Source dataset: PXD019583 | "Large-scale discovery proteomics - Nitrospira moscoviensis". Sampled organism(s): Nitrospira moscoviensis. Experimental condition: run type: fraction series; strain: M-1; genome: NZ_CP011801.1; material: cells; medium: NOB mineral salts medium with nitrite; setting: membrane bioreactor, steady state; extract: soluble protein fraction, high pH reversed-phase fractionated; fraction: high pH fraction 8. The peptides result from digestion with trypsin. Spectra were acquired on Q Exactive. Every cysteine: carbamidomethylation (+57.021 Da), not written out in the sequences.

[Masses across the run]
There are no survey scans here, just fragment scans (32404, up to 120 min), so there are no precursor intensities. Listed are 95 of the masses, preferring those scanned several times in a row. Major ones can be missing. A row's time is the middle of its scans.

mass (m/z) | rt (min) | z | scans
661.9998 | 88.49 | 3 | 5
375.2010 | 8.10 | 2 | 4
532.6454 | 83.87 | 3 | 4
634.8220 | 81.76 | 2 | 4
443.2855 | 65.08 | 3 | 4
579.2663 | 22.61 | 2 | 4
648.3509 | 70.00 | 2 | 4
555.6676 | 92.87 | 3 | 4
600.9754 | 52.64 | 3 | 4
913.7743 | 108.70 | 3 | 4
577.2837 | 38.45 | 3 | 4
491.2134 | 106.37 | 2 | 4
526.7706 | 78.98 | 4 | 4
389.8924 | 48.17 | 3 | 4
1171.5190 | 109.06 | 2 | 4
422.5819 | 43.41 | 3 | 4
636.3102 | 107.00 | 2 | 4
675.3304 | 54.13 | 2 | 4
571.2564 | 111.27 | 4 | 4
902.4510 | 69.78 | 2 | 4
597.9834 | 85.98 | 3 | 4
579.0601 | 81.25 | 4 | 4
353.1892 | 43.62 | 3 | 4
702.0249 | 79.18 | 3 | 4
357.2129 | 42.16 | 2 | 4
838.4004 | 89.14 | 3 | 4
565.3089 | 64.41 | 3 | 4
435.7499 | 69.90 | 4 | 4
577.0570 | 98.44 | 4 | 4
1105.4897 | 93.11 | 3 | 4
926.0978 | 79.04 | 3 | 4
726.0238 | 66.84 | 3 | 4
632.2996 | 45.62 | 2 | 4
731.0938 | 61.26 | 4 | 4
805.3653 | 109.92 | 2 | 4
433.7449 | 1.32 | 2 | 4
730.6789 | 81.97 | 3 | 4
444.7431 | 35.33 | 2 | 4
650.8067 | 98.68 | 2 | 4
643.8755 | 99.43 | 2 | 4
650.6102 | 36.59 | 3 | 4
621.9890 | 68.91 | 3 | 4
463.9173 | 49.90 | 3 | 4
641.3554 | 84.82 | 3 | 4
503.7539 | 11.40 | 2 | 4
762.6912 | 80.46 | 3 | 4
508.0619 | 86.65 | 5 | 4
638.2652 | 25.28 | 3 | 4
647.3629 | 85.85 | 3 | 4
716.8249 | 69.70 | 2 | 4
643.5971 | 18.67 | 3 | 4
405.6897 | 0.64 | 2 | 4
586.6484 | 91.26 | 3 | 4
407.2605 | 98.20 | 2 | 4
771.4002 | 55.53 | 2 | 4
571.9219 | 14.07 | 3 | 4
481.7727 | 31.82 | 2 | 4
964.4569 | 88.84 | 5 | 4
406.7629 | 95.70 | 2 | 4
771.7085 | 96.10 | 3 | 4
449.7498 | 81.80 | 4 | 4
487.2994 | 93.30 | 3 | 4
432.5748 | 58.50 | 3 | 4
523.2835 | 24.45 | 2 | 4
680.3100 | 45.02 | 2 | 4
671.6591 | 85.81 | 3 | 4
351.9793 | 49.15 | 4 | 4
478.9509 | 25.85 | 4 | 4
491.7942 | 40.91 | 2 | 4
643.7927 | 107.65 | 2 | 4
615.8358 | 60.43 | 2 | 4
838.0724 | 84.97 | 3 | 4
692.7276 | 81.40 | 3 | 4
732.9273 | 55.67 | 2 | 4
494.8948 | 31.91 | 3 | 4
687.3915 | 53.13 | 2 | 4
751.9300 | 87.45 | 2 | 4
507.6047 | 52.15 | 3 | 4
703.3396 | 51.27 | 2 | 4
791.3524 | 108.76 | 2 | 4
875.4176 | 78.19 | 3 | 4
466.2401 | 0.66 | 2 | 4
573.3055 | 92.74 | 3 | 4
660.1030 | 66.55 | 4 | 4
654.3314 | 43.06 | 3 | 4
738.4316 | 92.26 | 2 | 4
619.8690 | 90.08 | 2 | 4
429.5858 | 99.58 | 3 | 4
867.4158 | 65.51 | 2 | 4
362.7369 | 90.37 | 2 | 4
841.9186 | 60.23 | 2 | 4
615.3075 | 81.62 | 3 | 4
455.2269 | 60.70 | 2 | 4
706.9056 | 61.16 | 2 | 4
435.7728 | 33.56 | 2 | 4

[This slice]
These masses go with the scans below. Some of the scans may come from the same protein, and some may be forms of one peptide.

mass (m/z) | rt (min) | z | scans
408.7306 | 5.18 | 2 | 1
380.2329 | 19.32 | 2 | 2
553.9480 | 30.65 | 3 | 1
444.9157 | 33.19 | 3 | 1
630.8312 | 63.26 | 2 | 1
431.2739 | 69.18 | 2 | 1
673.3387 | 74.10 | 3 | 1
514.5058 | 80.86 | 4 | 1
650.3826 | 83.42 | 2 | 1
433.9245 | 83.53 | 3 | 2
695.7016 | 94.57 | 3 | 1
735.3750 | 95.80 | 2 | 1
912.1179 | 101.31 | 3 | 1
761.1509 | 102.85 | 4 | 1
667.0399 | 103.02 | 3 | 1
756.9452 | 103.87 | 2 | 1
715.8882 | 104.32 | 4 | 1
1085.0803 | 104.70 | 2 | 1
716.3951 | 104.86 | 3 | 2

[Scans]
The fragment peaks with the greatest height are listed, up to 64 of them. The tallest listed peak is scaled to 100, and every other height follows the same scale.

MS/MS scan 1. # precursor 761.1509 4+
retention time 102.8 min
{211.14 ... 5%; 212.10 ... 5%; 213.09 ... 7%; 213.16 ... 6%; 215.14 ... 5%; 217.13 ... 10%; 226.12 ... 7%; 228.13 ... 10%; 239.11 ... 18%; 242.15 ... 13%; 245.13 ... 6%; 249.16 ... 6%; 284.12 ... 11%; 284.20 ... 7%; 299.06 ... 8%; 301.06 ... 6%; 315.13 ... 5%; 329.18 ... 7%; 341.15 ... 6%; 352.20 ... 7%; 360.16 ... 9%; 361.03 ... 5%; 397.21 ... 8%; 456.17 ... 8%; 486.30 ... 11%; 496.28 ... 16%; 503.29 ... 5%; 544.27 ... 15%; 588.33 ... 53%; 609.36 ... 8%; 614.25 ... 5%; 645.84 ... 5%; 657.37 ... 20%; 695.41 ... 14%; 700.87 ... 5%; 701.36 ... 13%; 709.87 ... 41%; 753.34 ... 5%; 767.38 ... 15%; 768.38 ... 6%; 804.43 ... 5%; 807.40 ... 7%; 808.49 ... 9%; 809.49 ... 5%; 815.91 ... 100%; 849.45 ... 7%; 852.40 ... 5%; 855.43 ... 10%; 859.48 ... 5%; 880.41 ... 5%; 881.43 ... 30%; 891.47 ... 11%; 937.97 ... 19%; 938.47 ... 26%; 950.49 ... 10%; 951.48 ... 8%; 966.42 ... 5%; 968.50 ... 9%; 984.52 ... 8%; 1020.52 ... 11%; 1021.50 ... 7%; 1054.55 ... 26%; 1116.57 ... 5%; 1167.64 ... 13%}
Suggested sequence: AKPADLVIMDILMPDQDGLESIMTLRR [90%]
Peak labels:
mz,ion
588.33,y10++
645.84,y11++
709.87,y12++
767.38,y13++
815.91,y14++
544.27,y14+++
881.43,y15++
937.97,y16++
695.41,b7
808.49,b8
1054.55,b10
1167.64,b11
859.48,y7-NH3
700.87,y12-H2O++
701.36,y12-NH3++
807.40,y14-NH3++
213.09,int PD
213.16,int LV
215.14,int TL
217.13,int IM-CO
245.13,int IM
284.12,int PAD
341.15,int PDQ
360.16,int IMD
397.21,int PADL
456.17,int PDQD
496.28,int PADLV
609.36,int PADLVI
938.47,y16++ isotope

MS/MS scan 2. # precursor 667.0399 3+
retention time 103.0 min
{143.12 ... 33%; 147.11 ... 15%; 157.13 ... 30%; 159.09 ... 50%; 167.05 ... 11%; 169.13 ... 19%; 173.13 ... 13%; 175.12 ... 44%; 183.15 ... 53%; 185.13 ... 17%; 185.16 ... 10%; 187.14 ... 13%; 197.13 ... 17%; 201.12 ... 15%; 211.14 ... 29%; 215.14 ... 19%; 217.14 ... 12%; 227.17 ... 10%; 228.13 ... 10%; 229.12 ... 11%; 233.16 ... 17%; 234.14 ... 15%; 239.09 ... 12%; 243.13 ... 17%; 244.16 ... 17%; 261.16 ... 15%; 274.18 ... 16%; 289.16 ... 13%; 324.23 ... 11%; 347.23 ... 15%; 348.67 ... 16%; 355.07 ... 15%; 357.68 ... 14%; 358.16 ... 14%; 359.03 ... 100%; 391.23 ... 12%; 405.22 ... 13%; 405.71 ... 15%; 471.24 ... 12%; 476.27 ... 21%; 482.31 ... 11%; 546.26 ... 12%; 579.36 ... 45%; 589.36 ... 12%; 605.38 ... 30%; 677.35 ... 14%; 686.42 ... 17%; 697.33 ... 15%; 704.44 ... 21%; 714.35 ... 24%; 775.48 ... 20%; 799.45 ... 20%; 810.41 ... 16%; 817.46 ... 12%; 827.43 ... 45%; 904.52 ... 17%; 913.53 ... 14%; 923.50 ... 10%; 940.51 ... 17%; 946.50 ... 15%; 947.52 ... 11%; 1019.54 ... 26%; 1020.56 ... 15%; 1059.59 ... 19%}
Suggested sequence: QSDRLNLILEDLLELSK [99%]
Peak labels:
mz,ion
147.11,y1
234.14,y2
347.23,y3
476.27,y4
589.36,y5
817.46,y7
946.50,y8
1059.59,y9
714.35,b6
357.68,b6++
827.43,b7
940.51,b8
799.45,y7-H2O
697.33,b6-NH3
348.67,b6-H2O++
810.41,b7-NH3
405.22,b7-H2O++
405.71,b7-NH3++
923.50,b8-NH3
358.16,int LED
471.24,int ILED
Looks chimeric with: LSLDEAVGLFLR/2 at m/z 666.88, with y1 175.12, b2 201.12, y6 704.44, y7 775.48, y8 904.52, y9 1019.54

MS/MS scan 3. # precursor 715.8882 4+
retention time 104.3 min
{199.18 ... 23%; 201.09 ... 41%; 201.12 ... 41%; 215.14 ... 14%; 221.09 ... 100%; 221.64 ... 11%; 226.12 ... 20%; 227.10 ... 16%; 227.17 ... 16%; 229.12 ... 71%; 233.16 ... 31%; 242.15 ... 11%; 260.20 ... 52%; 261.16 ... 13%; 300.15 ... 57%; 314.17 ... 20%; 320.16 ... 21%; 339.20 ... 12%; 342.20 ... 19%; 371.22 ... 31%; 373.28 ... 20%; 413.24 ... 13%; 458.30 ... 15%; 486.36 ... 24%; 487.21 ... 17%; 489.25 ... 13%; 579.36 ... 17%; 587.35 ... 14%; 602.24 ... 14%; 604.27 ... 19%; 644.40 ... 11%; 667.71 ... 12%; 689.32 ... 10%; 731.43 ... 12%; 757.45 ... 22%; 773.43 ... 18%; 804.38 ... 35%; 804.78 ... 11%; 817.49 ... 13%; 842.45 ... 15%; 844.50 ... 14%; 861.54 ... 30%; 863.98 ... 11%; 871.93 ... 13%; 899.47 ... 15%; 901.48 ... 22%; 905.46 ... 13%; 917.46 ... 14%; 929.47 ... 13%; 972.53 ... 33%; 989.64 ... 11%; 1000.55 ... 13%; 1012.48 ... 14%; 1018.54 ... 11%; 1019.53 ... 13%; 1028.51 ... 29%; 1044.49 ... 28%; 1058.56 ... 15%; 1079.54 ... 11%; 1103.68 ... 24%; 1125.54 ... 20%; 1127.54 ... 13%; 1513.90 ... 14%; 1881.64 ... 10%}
Suggested sequence: GYVEALLDGAKDDPEALNKFLDIILK [90%]
Peak labels:
mz,ion
260.20,y2
373.28,y3
486.36,y4
861.54,y7
989.64,y8
1103.68,y9
644.40,y11++
1513.90,y13
757.45,y13++
1000.55,y18++
804.78,y22+++
221.09,b2
320.16,b3
300.15,int VEA
314.17,int EAL
342.20,int LLD
413.24,int VEAL

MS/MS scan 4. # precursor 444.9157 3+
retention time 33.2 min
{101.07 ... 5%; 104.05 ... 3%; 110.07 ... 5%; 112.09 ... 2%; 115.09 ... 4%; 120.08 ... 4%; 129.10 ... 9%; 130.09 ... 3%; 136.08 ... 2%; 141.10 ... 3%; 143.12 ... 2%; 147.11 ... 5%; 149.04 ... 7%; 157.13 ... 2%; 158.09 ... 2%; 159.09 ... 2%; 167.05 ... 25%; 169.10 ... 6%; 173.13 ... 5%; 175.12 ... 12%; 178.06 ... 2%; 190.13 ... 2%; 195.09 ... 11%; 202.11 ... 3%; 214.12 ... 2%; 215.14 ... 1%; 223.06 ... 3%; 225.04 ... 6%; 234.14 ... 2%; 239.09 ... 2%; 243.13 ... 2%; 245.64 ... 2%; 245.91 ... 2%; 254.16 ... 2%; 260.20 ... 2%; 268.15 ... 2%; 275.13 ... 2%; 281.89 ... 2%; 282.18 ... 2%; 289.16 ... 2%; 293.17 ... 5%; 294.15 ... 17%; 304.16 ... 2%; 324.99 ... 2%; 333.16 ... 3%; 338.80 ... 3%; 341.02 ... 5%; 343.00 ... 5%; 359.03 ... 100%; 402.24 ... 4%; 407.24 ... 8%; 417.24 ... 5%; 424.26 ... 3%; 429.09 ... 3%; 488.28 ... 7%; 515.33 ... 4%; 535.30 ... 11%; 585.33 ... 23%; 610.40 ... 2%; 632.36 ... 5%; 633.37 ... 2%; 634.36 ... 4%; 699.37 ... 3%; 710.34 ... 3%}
Suggested sequence: GHVLQVNPALER [99%]
Peak labels:
mz,ion
175.12,y1
304.16,y2
417.24,y3
488.28,y4
585.33,y5
293.17,y5++
699.37,y6
195.09,b2
294.15,b3
407.24,b4
535.30,b5
268.15,b5++
634.36,b6
158.09,y1-NH3
282.18,int PAL
101.07,immonium Q
110.07,immonium H
112.09,immonium R-NH3

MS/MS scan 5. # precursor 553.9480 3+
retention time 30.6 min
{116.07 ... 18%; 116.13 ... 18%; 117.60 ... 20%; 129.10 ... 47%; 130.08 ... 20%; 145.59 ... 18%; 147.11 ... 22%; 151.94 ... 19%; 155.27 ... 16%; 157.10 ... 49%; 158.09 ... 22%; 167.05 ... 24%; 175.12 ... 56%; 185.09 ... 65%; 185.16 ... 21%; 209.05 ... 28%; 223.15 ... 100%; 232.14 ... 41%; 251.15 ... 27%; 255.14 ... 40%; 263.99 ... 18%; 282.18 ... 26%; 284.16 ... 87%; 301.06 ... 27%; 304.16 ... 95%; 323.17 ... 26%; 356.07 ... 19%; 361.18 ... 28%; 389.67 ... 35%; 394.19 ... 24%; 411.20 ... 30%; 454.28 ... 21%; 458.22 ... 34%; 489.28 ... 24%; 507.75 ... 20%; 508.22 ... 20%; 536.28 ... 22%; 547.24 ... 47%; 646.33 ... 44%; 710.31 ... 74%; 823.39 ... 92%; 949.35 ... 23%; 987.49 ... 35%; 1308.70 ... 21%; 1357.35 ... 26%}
Suggested sequence: HIVEGHGGQVWVEGR [99%]
Peak labels:
mz,ion
175.12,y1
232.14,y2
361.18,y3
646.33,y5
987.49,y9
251.15,b2
536.28,b5
394.19,b8++
458.22,b9++
507.75,b10++
158.09,y1-NH3
223.15,a2
Looks chimeric with: SPVLYGADER/2 at m/z 553.77, with b2 185.09, b3 284.16, y2 304.16, y5 547.24, y6 710.31, y7 823.39

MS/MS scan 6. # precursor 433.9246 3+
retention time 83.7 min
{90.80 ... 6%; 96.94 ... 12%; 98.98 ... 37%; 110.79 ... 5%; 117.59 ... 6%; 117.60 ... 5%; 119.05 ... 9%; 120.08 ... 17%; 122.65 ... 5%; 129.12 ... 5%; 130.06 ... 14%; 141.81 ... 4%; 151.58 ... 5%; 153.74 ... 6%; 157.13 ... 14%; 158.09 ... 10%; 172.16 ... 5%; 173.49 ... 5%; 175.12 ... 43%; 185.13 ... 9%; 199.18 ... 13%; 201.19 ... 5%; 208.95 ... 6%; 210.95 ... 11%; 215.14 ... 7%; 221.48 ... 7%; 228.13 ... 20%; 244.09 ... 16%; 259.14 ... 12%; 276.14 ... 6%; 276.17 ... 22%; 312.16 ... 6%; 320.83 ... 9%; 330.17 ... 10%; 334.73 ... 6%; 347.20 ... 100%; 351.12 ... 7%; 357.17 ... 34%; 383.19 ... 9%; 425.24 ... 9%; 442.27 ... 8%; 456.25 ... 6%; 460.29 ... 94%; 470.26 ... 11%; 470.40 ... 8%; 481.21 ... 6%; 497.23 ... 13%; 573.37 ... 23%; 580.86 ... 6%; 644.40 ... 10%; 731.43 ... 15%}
Suggested sequence: LNELVSAILATR [99%]
Peak labels:
mz,ion
175.12,y1
276.17,y2
347.20,y3
460.29,y4
573.37,y5
644.40,y6
731.43,y7
228.13,b2
357.17,b3
470.26,b4
158.09,y1-NH3
259.14,y2-NH3
330.17,y3-NH3
442.27,a4
157.13,int AI-CO
185.13,int AI
244.09,int NE
456.25,int NELV

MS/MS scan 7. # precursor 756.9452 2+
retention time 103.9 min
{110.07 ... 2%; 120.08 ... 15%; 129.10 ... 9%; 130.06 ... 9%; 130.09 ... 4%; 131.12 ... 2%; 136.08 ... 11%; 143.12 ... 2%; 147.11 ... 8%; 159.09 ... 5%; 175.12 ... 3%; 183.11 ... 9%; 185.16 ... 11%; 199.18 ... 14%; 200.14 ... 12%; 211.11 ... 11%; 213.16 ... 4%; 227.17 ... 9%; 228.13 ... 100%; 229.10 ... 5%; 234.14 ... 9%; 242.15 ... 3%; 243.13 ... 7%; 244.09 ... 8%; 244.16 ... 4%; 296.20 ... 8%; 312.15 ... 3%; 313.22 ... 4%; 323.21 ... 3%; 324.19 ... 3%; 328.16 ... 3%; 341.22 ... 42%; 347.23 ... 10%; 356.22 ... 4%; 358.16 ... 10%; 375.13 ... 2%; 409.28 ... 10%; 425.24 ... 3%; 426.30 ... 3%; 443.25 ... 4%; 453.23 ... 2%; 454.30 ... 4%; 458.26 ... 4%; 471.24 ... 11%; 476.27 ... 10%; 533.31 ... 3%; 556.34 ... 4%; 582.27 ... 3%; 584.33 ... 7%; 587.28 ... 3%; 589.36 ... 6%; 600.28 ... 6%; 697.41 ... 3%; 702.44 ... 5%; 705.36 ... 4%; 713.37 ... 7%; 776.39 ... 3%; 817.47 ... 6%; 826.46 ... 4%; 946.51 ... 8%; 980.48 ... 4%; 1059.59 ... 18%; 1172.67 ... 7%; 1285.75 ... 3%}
Against scan 2, the neutral mass is about 486.22 Da lighter. The peaks in common include that scan's y1, y2, y3, y4, y5, y7, y8 and y9. Moved by the same mass: scan 2's b6 to 228.13 (b2 here), b7 to 341.22 (b3 here), b8 to 454.30 (b4 here).
Suggested sequence: LNLILEDLLELSK [99%]
Peak labels:
mz,ion
147.11,y1
234.14,y2
347.23,y3
476.27,y4
589.36,y5
702.44,y6
817.47,y7
946.51,y8
1059.59,y9
1172.67,y10
1285.75,y11
228.13,b2
341.22,b3
454.30,b4
129.10,y1-H2O
130.09,y1-NH3
458.26,y4-H2O
211.11,b2-NH3
323.21,b3-H2O
324.19,b3-NH3
200.14,a2
313.22,a3
426.30,a4
199.18,int LI-CO
227.17,int LI
243.13,int LE
356.22,int ILE
358.16,int LED
443.25,int LELS
471.24,int ILED

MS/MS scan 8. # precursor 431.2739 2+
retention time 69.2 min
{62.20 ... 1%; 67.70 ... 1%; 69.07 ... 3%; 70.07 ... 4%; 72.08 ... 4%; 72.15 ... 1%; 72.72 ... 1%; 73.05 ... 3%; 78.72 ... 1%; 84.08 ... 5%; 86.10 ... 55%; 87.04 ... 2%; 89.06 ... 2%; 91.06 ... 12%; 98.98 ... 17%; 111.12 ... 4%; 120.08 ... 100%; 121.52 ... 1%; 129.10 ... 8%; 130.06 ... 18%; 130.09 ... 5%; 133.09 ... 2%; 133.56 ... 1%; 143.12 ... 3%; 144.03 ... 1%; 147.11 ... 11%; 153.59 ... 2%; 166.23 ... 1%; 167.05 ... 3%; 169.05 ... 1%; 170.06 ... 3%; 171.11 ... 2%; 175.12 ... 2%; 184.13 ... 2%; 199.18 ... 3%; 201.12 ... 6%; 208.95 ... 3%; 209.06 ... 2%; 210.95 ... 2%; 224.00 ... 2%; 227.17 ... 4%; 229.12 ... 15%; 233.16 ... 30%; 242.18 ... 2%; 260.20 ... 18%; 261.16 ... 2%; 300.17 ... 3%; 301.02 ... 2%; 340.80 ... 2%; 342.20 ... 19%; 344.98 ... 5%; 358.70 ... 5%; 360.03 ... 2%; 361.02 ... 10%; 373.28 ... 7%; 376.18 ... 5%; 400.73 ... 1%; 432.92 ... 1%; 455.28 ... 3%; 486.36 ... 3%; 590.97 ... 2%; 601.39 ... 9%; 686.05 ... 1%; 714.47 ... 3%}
Relative to scan 3, this peptide measures about 1998.99 Da lighter. The peaks in common include scan 3's y2, y3 and y4.
Suggested sequence: FLDIILK [99%]
Peak labels:
mz,ion
147.11,y1
260.20,y2
373.28,y3
486.36,y4
601.39,y5
714.47,y6
261.16,b2
376.18,b3
129.10,y1-H2O
130.09,y1-NH3
242.18,y2-H2O
233.16,a2
199.18,int II-CO
201.12,int LD-CO
227.17,int II
229.12,int LD
342.20,int LDI
455.28,int LDII
84.08,immonium K-NH3
86.10,immonium L/I
120.08,immonium F

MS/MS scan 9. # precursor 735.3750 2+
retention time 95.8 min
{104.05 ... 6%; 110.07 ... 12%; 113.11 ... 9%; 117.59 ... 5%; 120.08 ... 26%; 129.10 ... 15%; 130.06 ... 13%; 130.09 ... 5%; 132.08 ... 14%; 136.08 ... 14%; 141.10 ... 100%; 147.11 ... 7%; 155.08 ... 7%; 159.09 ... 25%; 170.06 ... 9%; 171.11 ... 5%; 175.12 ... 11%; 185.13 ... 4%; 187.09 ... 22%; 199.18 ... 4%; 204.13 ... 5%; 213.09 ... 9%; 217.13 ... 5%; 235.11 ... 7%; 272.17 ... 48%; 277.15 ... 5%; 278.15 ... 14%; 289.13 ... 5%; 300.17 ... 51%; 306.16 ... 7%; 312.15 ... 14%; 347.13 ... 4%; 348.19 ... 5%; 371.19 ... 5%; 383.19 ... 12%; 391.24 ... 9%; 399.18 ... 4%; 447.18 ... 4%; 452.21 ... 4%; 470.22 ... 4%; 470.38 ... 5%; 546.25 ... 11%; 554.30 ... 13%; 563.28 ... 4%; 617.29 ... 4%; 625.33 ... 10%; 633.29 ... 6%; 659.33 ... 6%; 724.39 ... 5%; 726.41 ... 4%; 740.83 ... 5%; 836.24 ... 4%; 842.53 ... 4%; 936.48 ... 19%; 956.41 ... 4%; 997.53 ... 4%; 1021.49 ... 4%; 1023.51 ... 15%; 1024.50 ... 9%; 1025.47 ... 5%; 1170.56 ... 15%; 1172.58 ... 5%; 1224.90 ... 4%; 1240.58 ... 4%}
Suggested sequence: IWFSPDVAYLMK [99%]
Peak labels:
mz,ion
147.11,y1
278.15,y2
391.24,y3
554.30,y4
625.33,y5
936.48,y8
1023.51,y9
300.17,b2
129.10,y1-H2O
130.09,y1-NH3
272.17,a2
171.11,int VA
213.09,int PD
235.11,int FS
277.15,int YL
312.15,int PDV
348.19,int AYL
383.19,int PDVA
399.18,int SPDV
546.25,int PDVAY
659.33,int PDVAYL
104.05,immonium M
120.08,immonium F
136.08,immonium Y
159.09,immonium W

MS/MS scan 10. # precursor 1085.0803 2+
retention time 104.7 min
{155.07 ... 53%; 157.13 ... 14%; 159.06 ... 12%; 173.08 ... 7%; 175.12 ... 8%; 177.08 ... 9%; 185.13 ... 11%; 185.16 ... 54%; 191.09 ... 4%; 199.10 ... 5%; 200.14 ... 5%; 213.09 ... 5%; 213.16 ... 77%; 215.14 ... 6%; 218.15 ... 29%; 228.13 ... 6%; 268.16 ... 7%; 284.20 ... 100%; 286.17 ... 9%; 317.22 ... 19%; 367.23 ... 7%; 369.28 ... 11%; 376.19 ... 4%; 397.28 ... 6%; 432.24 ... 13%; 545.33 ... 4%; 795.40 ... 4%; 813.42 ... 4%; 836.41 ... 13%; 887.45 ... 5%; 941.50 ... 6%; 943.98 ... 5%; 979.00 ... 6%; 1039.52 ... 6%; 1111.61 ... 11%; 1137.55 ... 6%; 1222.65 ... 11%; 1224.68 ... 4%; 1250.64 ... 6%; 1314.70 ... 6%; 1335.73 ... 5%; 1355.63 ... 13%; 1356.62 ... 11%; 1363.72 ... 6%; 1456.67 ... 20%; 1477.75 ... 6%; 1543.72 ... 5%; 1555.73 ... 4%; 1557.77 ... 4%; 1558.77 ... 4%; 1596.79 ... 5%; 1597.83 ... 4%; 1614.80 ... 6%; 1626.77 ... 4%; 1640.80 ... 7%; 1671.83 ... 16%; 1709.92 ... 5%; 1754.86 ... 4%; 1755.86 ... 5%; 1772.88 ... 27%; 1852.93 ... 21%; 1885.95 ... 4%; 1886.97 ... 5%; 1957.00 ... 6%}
Suggested sequence: none found

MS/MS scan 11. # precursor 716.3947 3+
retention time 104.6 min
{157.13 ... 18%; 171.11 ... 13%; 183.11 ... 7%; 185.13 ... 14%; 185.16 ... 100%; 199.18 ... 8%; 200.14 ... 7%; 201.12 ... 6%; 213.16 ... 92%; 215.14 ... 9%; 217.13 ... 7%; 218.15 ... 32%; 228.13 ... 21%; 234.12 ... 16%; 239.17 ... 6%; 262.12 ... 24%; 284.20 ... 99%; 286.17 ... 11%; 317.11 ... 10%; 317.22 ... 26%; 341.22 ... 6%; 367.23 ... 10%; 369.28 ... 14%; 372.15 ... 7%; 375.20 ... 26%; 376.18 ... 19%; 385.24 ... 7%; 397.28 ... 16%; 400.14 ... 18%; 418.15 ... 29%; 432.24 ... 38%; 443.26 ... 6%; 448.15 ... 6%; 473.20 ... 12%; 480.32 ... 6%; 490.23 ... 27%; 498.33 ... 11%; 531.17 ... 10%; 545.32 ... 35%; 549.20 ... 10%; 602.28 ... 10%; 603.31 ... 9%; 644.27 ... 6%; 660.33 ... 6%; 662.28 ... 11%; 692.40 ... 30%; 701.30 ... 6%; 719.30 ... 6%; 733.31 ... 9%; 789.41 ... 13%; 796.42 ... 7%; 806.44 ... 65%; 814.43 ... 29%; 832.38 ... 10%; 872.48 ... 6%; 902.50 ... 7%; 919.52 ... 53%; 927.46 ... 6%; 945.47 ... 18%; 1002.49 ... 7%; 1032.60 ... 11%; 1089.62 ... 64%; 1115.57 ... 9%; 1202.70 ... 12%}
Suggested sequence: VIAITGGSDMIGILNFLDVAK [99%]
Peak labels:
mz,ion
218.15,y2
317.22,y3
432.24,y4
545.32,y5
692.40,y6
806.44,y7
919.52,y8
1032.60,y9
1089.62,y10
1202.70,y11
213.16,b2
284.20,b3
397.28,b4
498.33,b5
814.43,b9
945.47,b10
1115.57,b12
200.14,y2-H2O
201.12,y2-NH3
789.41,y7-NH3
902.50,y8-NH3
480.32,b5-H2O
796.42,b9-H2O
927.46,b10-H2O
185.16,a2
369.28,a4
157.13,int IA-CO
171.11,int IG
185.13,int IA
215.14,int IT
228.13,int LN
234.12,int NF-CO
262.12,int NF
286.17,int AIT
317.11,int GGSD
341.22,int ILN
375.20,int LNF
376.18,int FLD
490.23,int NFLD

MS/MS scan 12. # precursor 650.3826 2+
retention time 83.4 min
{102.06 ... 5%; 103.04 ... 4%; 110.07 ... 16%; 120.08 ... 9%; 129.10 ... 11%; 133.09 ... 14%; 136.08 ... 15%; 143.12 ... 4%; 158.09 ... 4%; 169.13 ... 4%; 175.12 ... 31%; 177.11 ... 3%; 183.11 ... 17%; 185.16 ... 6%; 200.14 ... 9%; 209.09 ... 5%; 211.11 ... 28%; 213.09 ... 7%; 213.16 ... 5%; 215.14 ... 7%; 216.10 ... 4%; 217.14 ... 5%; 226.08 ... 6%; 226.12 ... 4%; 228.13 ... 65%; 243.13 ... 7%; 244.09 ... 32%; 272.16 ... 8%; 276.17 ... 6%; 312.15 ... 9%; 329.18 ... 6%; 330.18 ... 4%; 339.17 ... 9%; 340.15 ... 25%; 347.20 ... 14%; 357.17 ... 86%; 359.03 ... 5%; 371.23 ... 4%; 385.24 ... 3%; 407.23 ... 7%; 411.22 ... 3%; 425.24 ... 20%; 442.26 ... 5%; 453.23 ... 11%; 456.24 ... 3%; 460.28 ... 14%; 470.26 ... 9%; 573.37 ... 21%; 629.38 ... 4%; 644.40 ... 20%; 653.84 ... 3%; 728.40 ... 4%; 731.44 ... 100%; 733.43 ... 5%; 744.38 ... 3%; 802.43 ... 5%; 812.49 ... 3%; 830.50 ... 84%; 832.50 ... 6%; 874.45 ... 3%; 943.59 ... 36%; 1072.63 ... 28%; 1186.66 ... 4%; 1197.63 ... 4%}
The same neutral mass as scan 6, at another charge and at about the same time. Recurring here: that scan's b4, y1, y2, y3, y4, y5, y6 and y7.
Suggested sequence: LNELVSAILATR [99%]
Peak labels:
mz,ion
175.12,y1
276.17,y2
347.20,y3
460.28,y4
573.37,y5
644.40,y6
731.44,y7
830.50,y8
943.59,y9
1072.63,y10
228.13,b2
357.17,b3
470.26,b4
158.09,y1-NH3
330.18,y3-NH3
812.49,y8-H2O
211.11,b2-NH3
339.17,b3-H2O
340.15,b3-NH3
453.23,b4-NH3
200.14,a2
329.18,a3
442.26,a4
185.16,int LV-CO
213.16,int LV
215.14,int EL-CO
216.10,int NE-CO
226.08,int NE-H2O
243.13,int EL
244.09,int NE
272.16,int SAI
371.23,int LVSA
385.24,int SAIL
102.06,immonium E

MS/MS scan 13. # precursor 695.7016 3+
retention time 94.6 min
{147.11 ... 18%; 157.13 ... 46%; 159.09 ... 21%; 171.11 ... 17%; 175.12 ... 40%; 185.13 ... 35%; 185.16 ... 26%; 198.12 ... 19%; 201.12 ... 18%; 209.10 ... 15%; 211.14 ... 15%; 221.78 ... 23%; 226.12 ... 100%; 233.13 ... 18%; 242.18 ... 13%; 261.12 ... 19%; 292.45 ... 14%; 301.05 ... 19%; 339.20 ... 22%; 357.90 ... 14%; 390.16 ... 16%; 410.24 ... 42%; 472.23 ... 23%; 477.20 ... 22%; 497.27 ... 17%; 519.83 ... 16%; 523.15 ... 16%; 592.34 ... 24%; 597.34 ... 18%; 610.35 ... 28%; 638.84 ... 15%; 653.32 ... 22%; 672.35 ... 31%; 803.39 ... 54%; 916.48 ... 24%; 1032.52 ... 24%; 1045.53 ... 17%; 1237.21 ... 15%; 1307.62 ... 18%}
Suggested sequence: GLPQIAISPYELMSLHMGK [90%]
Peak labels:
mz,ion
147.11,y1
472.23,y4
672.35,y6
803.39,y7
916.48,y8
1045.53,y9
653.32,y11++
171.11,b2
339.20,int LPQ
390.16,int PYE
410.24,int PQIA
477.20,int SPYE
610.35,int PQIAIS

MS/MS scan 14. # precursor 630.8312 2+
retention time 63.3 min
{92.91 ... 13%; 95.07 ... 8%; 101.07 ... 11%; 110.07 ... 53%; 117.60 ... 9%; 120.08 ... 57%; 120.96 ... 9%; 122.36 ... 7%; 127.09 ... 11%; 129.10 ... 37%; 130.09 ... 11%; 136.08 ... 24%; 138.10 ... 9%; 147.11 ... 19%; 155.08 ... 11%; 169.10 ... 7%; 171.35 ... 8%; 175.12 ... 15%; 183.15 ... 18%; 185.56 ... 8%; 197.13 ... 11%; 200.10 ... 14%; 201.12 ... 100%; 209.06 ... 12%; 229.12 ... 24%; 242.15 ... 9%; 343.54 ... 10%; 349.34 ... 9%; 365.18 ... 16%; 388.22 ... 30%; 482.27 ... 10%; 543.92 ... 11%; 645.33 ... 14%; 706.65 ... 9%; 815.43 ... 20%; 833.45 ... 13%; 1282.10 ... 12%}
Suggested sequence: DIAQQLNISMK [90%]
Peak labels:
mz,ion
147.11,y1
365.18,y3
833.45,y7
229.12,b2
129.10,y1-H2O
130.09,y1-NH3
201.12,a2
101.07,immonium Q

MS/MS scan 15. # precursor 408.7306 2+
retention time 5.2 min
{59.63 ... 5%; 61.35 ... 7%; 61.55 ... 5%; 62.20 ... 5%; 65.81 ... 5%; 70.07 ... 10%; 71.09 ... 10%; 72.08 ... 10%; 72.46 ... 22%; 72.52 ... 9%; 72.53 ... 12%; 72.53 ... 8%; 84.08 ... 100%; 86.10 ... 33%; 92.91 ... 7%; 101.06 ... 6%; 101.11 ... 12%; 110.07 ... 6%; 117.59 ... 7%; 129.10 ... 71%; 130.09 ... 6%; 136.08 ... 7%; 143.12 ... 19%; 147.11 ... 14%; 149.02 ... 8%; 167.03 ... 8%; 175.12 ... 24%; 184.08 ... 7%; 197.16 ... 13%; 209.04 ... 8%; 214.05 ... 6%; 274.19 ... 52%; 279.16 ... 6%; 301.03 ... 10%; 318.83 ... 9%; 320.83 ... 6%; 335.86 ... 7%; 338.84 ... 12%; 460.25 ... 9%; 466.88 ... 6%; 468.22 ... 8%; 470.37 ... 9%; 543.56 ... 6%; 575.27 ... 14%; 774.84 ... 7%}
Suggested sequence: KIDADVR [99%]
Peak labels:
mz,ion
175.12,y1
274.19,y2
460.25,y4
575.27,y5
101.11,a1
72.08,immonium V
84.08,immonium K-NH3
86.10,immonium L/I

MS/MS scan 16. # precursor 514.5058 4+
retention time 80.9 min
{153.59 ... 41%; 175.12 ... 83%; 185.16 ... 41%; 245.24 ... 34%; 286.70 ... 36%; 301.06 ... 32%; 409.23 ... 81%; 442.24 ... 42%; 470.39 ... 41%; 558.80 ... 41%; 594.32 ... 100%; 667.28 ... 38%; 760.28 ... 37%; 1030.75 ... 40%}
Suggested sequence: QSASDELHAAIDAVMANRR [90%]
Peak labels:
mz,ion
175.12,y1
409.23,y7++
558.80,y10++
594.32,y11++
442.24,y12+++

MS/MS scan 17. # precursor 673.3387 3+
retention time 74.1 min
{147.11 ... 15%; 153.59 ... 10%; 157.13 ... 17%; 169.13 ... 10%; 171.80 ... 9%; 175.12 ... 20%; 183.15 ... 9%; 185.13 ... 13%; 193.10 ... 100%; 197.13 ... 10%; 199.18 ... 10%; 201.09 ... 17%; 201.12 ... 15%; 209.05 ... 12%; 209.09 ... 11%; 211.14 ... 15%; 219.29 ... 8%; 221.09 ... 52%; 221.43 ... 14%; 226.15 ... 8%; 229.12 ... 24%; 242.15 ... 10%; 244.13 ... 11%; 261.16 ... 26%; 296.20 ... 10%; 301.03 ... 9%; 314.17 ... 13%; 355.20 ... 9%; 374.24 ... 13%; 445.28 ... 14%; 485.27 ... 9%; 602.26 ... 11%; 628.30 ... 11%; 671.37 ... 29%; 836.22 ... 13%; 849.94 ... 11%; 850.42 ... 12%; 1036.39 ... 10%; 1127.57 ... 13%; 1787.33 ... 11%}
Compared with scan 3, the neutral mass is about 842.53 Da lighter. Recurring here: scan 3's b2. Shifted by that mass: scan 3's y8 to 147.11 (y1 here), y9 to 261.16 (y2 here), y13 to 671.37 (y6 here).
Suggested sequence: GYVEALLDGAKDDPEALNK [90%]
Peak labels:
mz,ion
147.11,y1
261.16,y2
374.24,y3
445.28,y4
671.37,y6
849.94,y16++
221.09,b2
244.13,y2-NH3
628.30,y12-NH3++
193.10,a2
157.13,int AL-CO
185.13,int AL
201.09,int EA
201.12,int VE-CO
229.12,int VE
314.17,int EAL

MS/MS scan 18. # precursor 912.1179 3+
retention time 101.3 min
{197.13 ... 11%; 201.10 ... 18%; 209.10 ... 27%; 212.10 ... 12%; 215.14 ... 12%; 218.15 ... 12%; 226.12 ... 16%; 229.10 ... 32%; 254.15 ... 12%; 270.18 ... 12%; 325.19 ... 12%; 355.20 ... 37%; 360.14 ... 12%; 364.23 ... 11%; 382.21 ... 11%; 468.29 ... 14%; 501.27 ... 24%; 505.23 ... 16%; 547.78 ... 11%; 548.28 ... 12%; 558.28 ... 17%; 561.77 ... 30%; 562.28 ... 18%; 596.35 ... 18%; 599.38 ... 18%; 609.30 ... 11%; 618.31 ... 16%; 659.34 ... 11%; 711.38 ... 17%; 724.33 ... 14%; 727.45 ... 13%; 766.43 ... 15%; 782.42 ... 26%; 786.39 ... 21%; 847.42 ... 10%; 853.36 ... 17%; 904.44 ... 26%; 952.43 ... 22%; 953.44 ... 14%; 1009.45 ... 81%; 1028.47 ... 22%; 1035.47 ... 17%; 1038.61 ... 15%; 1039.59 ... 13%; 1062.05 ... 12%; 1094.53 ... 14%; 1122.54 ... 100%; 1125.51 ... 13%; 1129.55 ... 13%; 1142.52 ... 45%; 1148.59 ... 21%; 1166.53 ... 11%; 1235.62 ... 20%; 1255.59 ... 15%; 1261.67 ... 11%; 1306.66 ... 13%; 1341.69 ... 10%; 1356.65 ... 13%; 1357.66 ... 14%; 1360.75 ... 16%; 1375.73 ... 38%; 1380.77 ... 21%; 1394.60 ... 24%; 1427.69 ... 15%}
Suggested sequence: IATDAHDEVGLLAATLNDMADQLHAK with an M+1 precursor [95%]
Peak labels:
mz,ion
218.15,y2
355.20,y3
468.29,y4
596.35,y5
711.38,y6
782.42,y7
1028.47,y9
1142.52,y10
1255.59,y11
1356.65,y12
1427.69,y13
609.30,b6
724.33,b7
853.36,b8
952.43,b9
1009.45,b10
505.23,b10++
1122.54,b11
561.77,b11++
1235.62,b12
618.31,b12++
1306.66,b13
1125.51,y10-NH3
197.13,int TL-H2O
209.10,int AH
215.14,int TL
270.18,int VGL
1357.66,y12 isotope

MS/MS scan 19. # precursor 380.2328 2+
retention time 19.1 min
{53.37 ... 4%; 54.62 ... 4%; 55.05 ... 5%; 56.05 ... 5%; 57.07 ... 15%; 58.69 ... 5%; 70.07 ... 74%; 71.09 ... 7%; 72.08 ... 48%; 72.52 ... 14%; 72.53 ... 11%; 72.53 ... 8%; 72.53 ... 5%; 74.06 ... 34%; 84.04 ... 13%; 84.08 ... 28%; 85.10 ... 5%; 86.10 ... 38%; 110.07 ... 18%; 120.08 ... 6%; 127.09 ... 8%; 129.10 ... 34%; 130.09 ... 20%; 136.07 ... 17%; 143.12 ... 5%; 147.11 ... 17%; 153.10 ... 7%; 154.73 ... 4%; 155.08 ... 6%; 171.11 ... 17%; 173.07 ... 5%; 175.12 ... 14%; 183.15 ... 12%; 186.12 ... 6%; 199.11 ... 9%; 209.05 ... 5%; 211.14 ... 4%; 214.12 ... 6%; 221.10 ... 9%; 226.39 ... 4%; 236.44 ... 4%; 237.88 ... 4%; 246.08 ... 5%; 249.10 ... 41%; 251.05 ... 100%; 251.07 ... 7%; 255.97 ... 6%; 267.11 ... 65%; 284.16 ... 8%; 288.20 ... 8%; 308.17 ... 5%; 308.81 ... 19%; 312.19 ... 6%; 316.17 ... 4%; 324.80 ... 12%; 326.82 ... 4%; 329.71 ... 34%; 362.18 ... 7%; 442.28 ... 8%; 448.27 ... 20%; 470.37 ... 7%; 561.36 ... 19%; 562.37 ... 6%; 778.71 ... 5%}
Suggested sequence: TPLTSIK [98%]
Peak labels:
mz,ion
147.11,y1
448.27,y4
561.36,y5
329.71,y6++
199.11,b2
312.19,b3
129.10,y1-H2O
130.09,y1-NH3
74.06,a1
171.11,a2
70.07,immonium P
84.08,immonium K-NH3
86.10,immonium L/I

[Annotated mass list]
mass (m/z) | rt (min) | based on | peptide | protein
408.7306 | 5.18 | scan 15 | KIDADVR | Response regulator, LuxR family (A0A0K2GED7)
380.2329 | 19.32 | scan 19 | TPLTSIK | histidine kinase (A0A0K2G890)
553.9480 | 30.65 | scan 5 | HIVEGHGGQVWVEGR | histidine kinase (A0A0K2G890)
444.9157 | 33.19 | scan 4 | GHVLQVNPALER | histidine kinase (A0A0K2G890)
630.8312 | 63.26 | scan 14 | DIAQQLNISMK | Response regulator, LuxR family (A0A0K2GED7)
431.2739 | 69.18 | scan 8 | FLDIILK | histidine kinase (A0A0K2G890)
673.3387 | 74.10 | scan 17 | GYVEALLDGAKDDPEALNK | histidine kinase (A0A0K2G890)
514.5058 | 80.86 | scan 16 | QSASDELHAAIDAVMANRR | Response regulator, LuxR family (A0A0K2GED7)
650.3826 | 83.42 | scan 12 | LNELVSAILATR | histidine kinase (A0A0K2G890)
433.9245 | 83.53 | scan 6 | LNELVSAILATR | histidine kinase (A0A0K2G890)
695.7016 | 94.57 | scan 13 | GLPQIAISPYELMSLHMGK | Helix-turn-helix, type 11 domain protein (A0A0K2GGA2)
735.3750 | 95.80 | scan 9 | IWFSPDVAYLMK | Helix-turn-helix, type 11 domain protein (A0A0K2GGA2)
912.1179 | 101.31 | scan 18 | IATDAHDEVGLLAATLNDMADQLHAK with an M+1 precursor | histidine kinase (A0A0K2G890)
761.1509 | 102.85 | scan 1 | AKPADLVIMDILMPDQDGLESIMTLRR | Signal transduction response regulator, receiver domain (A0A0K2G7M4)
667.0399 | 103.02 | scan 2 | QSDRLNLILEDLLELSK | histidine kinase (A0A0K2G890)
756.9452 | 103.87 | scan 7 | LNLILEDLLELSK | histidine kinase (A0A0K2G890)
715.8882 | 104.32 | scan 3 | GYVEALLDGAKDDPEALNKFLDIILK | histidine kinase (A0A0K2G890)
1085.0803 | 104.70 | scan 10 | no label | -
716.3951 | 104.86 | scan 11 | VIAITGGSDMIGILNFLDVAK | Signal transduction response regulator, receiver domain (A0A0K2G7M4)

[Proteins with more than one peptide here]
- Scans 1 and 11: 2 peptides of Signal transduction response regulator, receiver domain (NITMOv2_0172, A0A0K2G7M4). These scans cover residues 43-69 and 76-96 of its 123 residues.
- Scans 2, 3, 4, 5, 6, 7, 8, 12, 17, 18 and 19: 10 peptides of histidine kinase (NITMOv2_0714, A0A0K2G890). These scans cover residues 222-247, 276-287, 310-321, 384-433 and 575-589 of its 618 residues.
- Scans 9 and 13: 2 peptides of Helix-turn-helix, type 11 domain protein (NITMOv2_3588, A0A0K2GGA2). These scans cover residues 59-77 and 235-246 of its 314 residues.
- Scans 14, 15 and 16: 3 peptides of Response regulator, LuxR family (NITMOv2_2539, A0A0K2GED7). These scans cover residues 105-123, 128-134 and 170-180 of its 213 residues.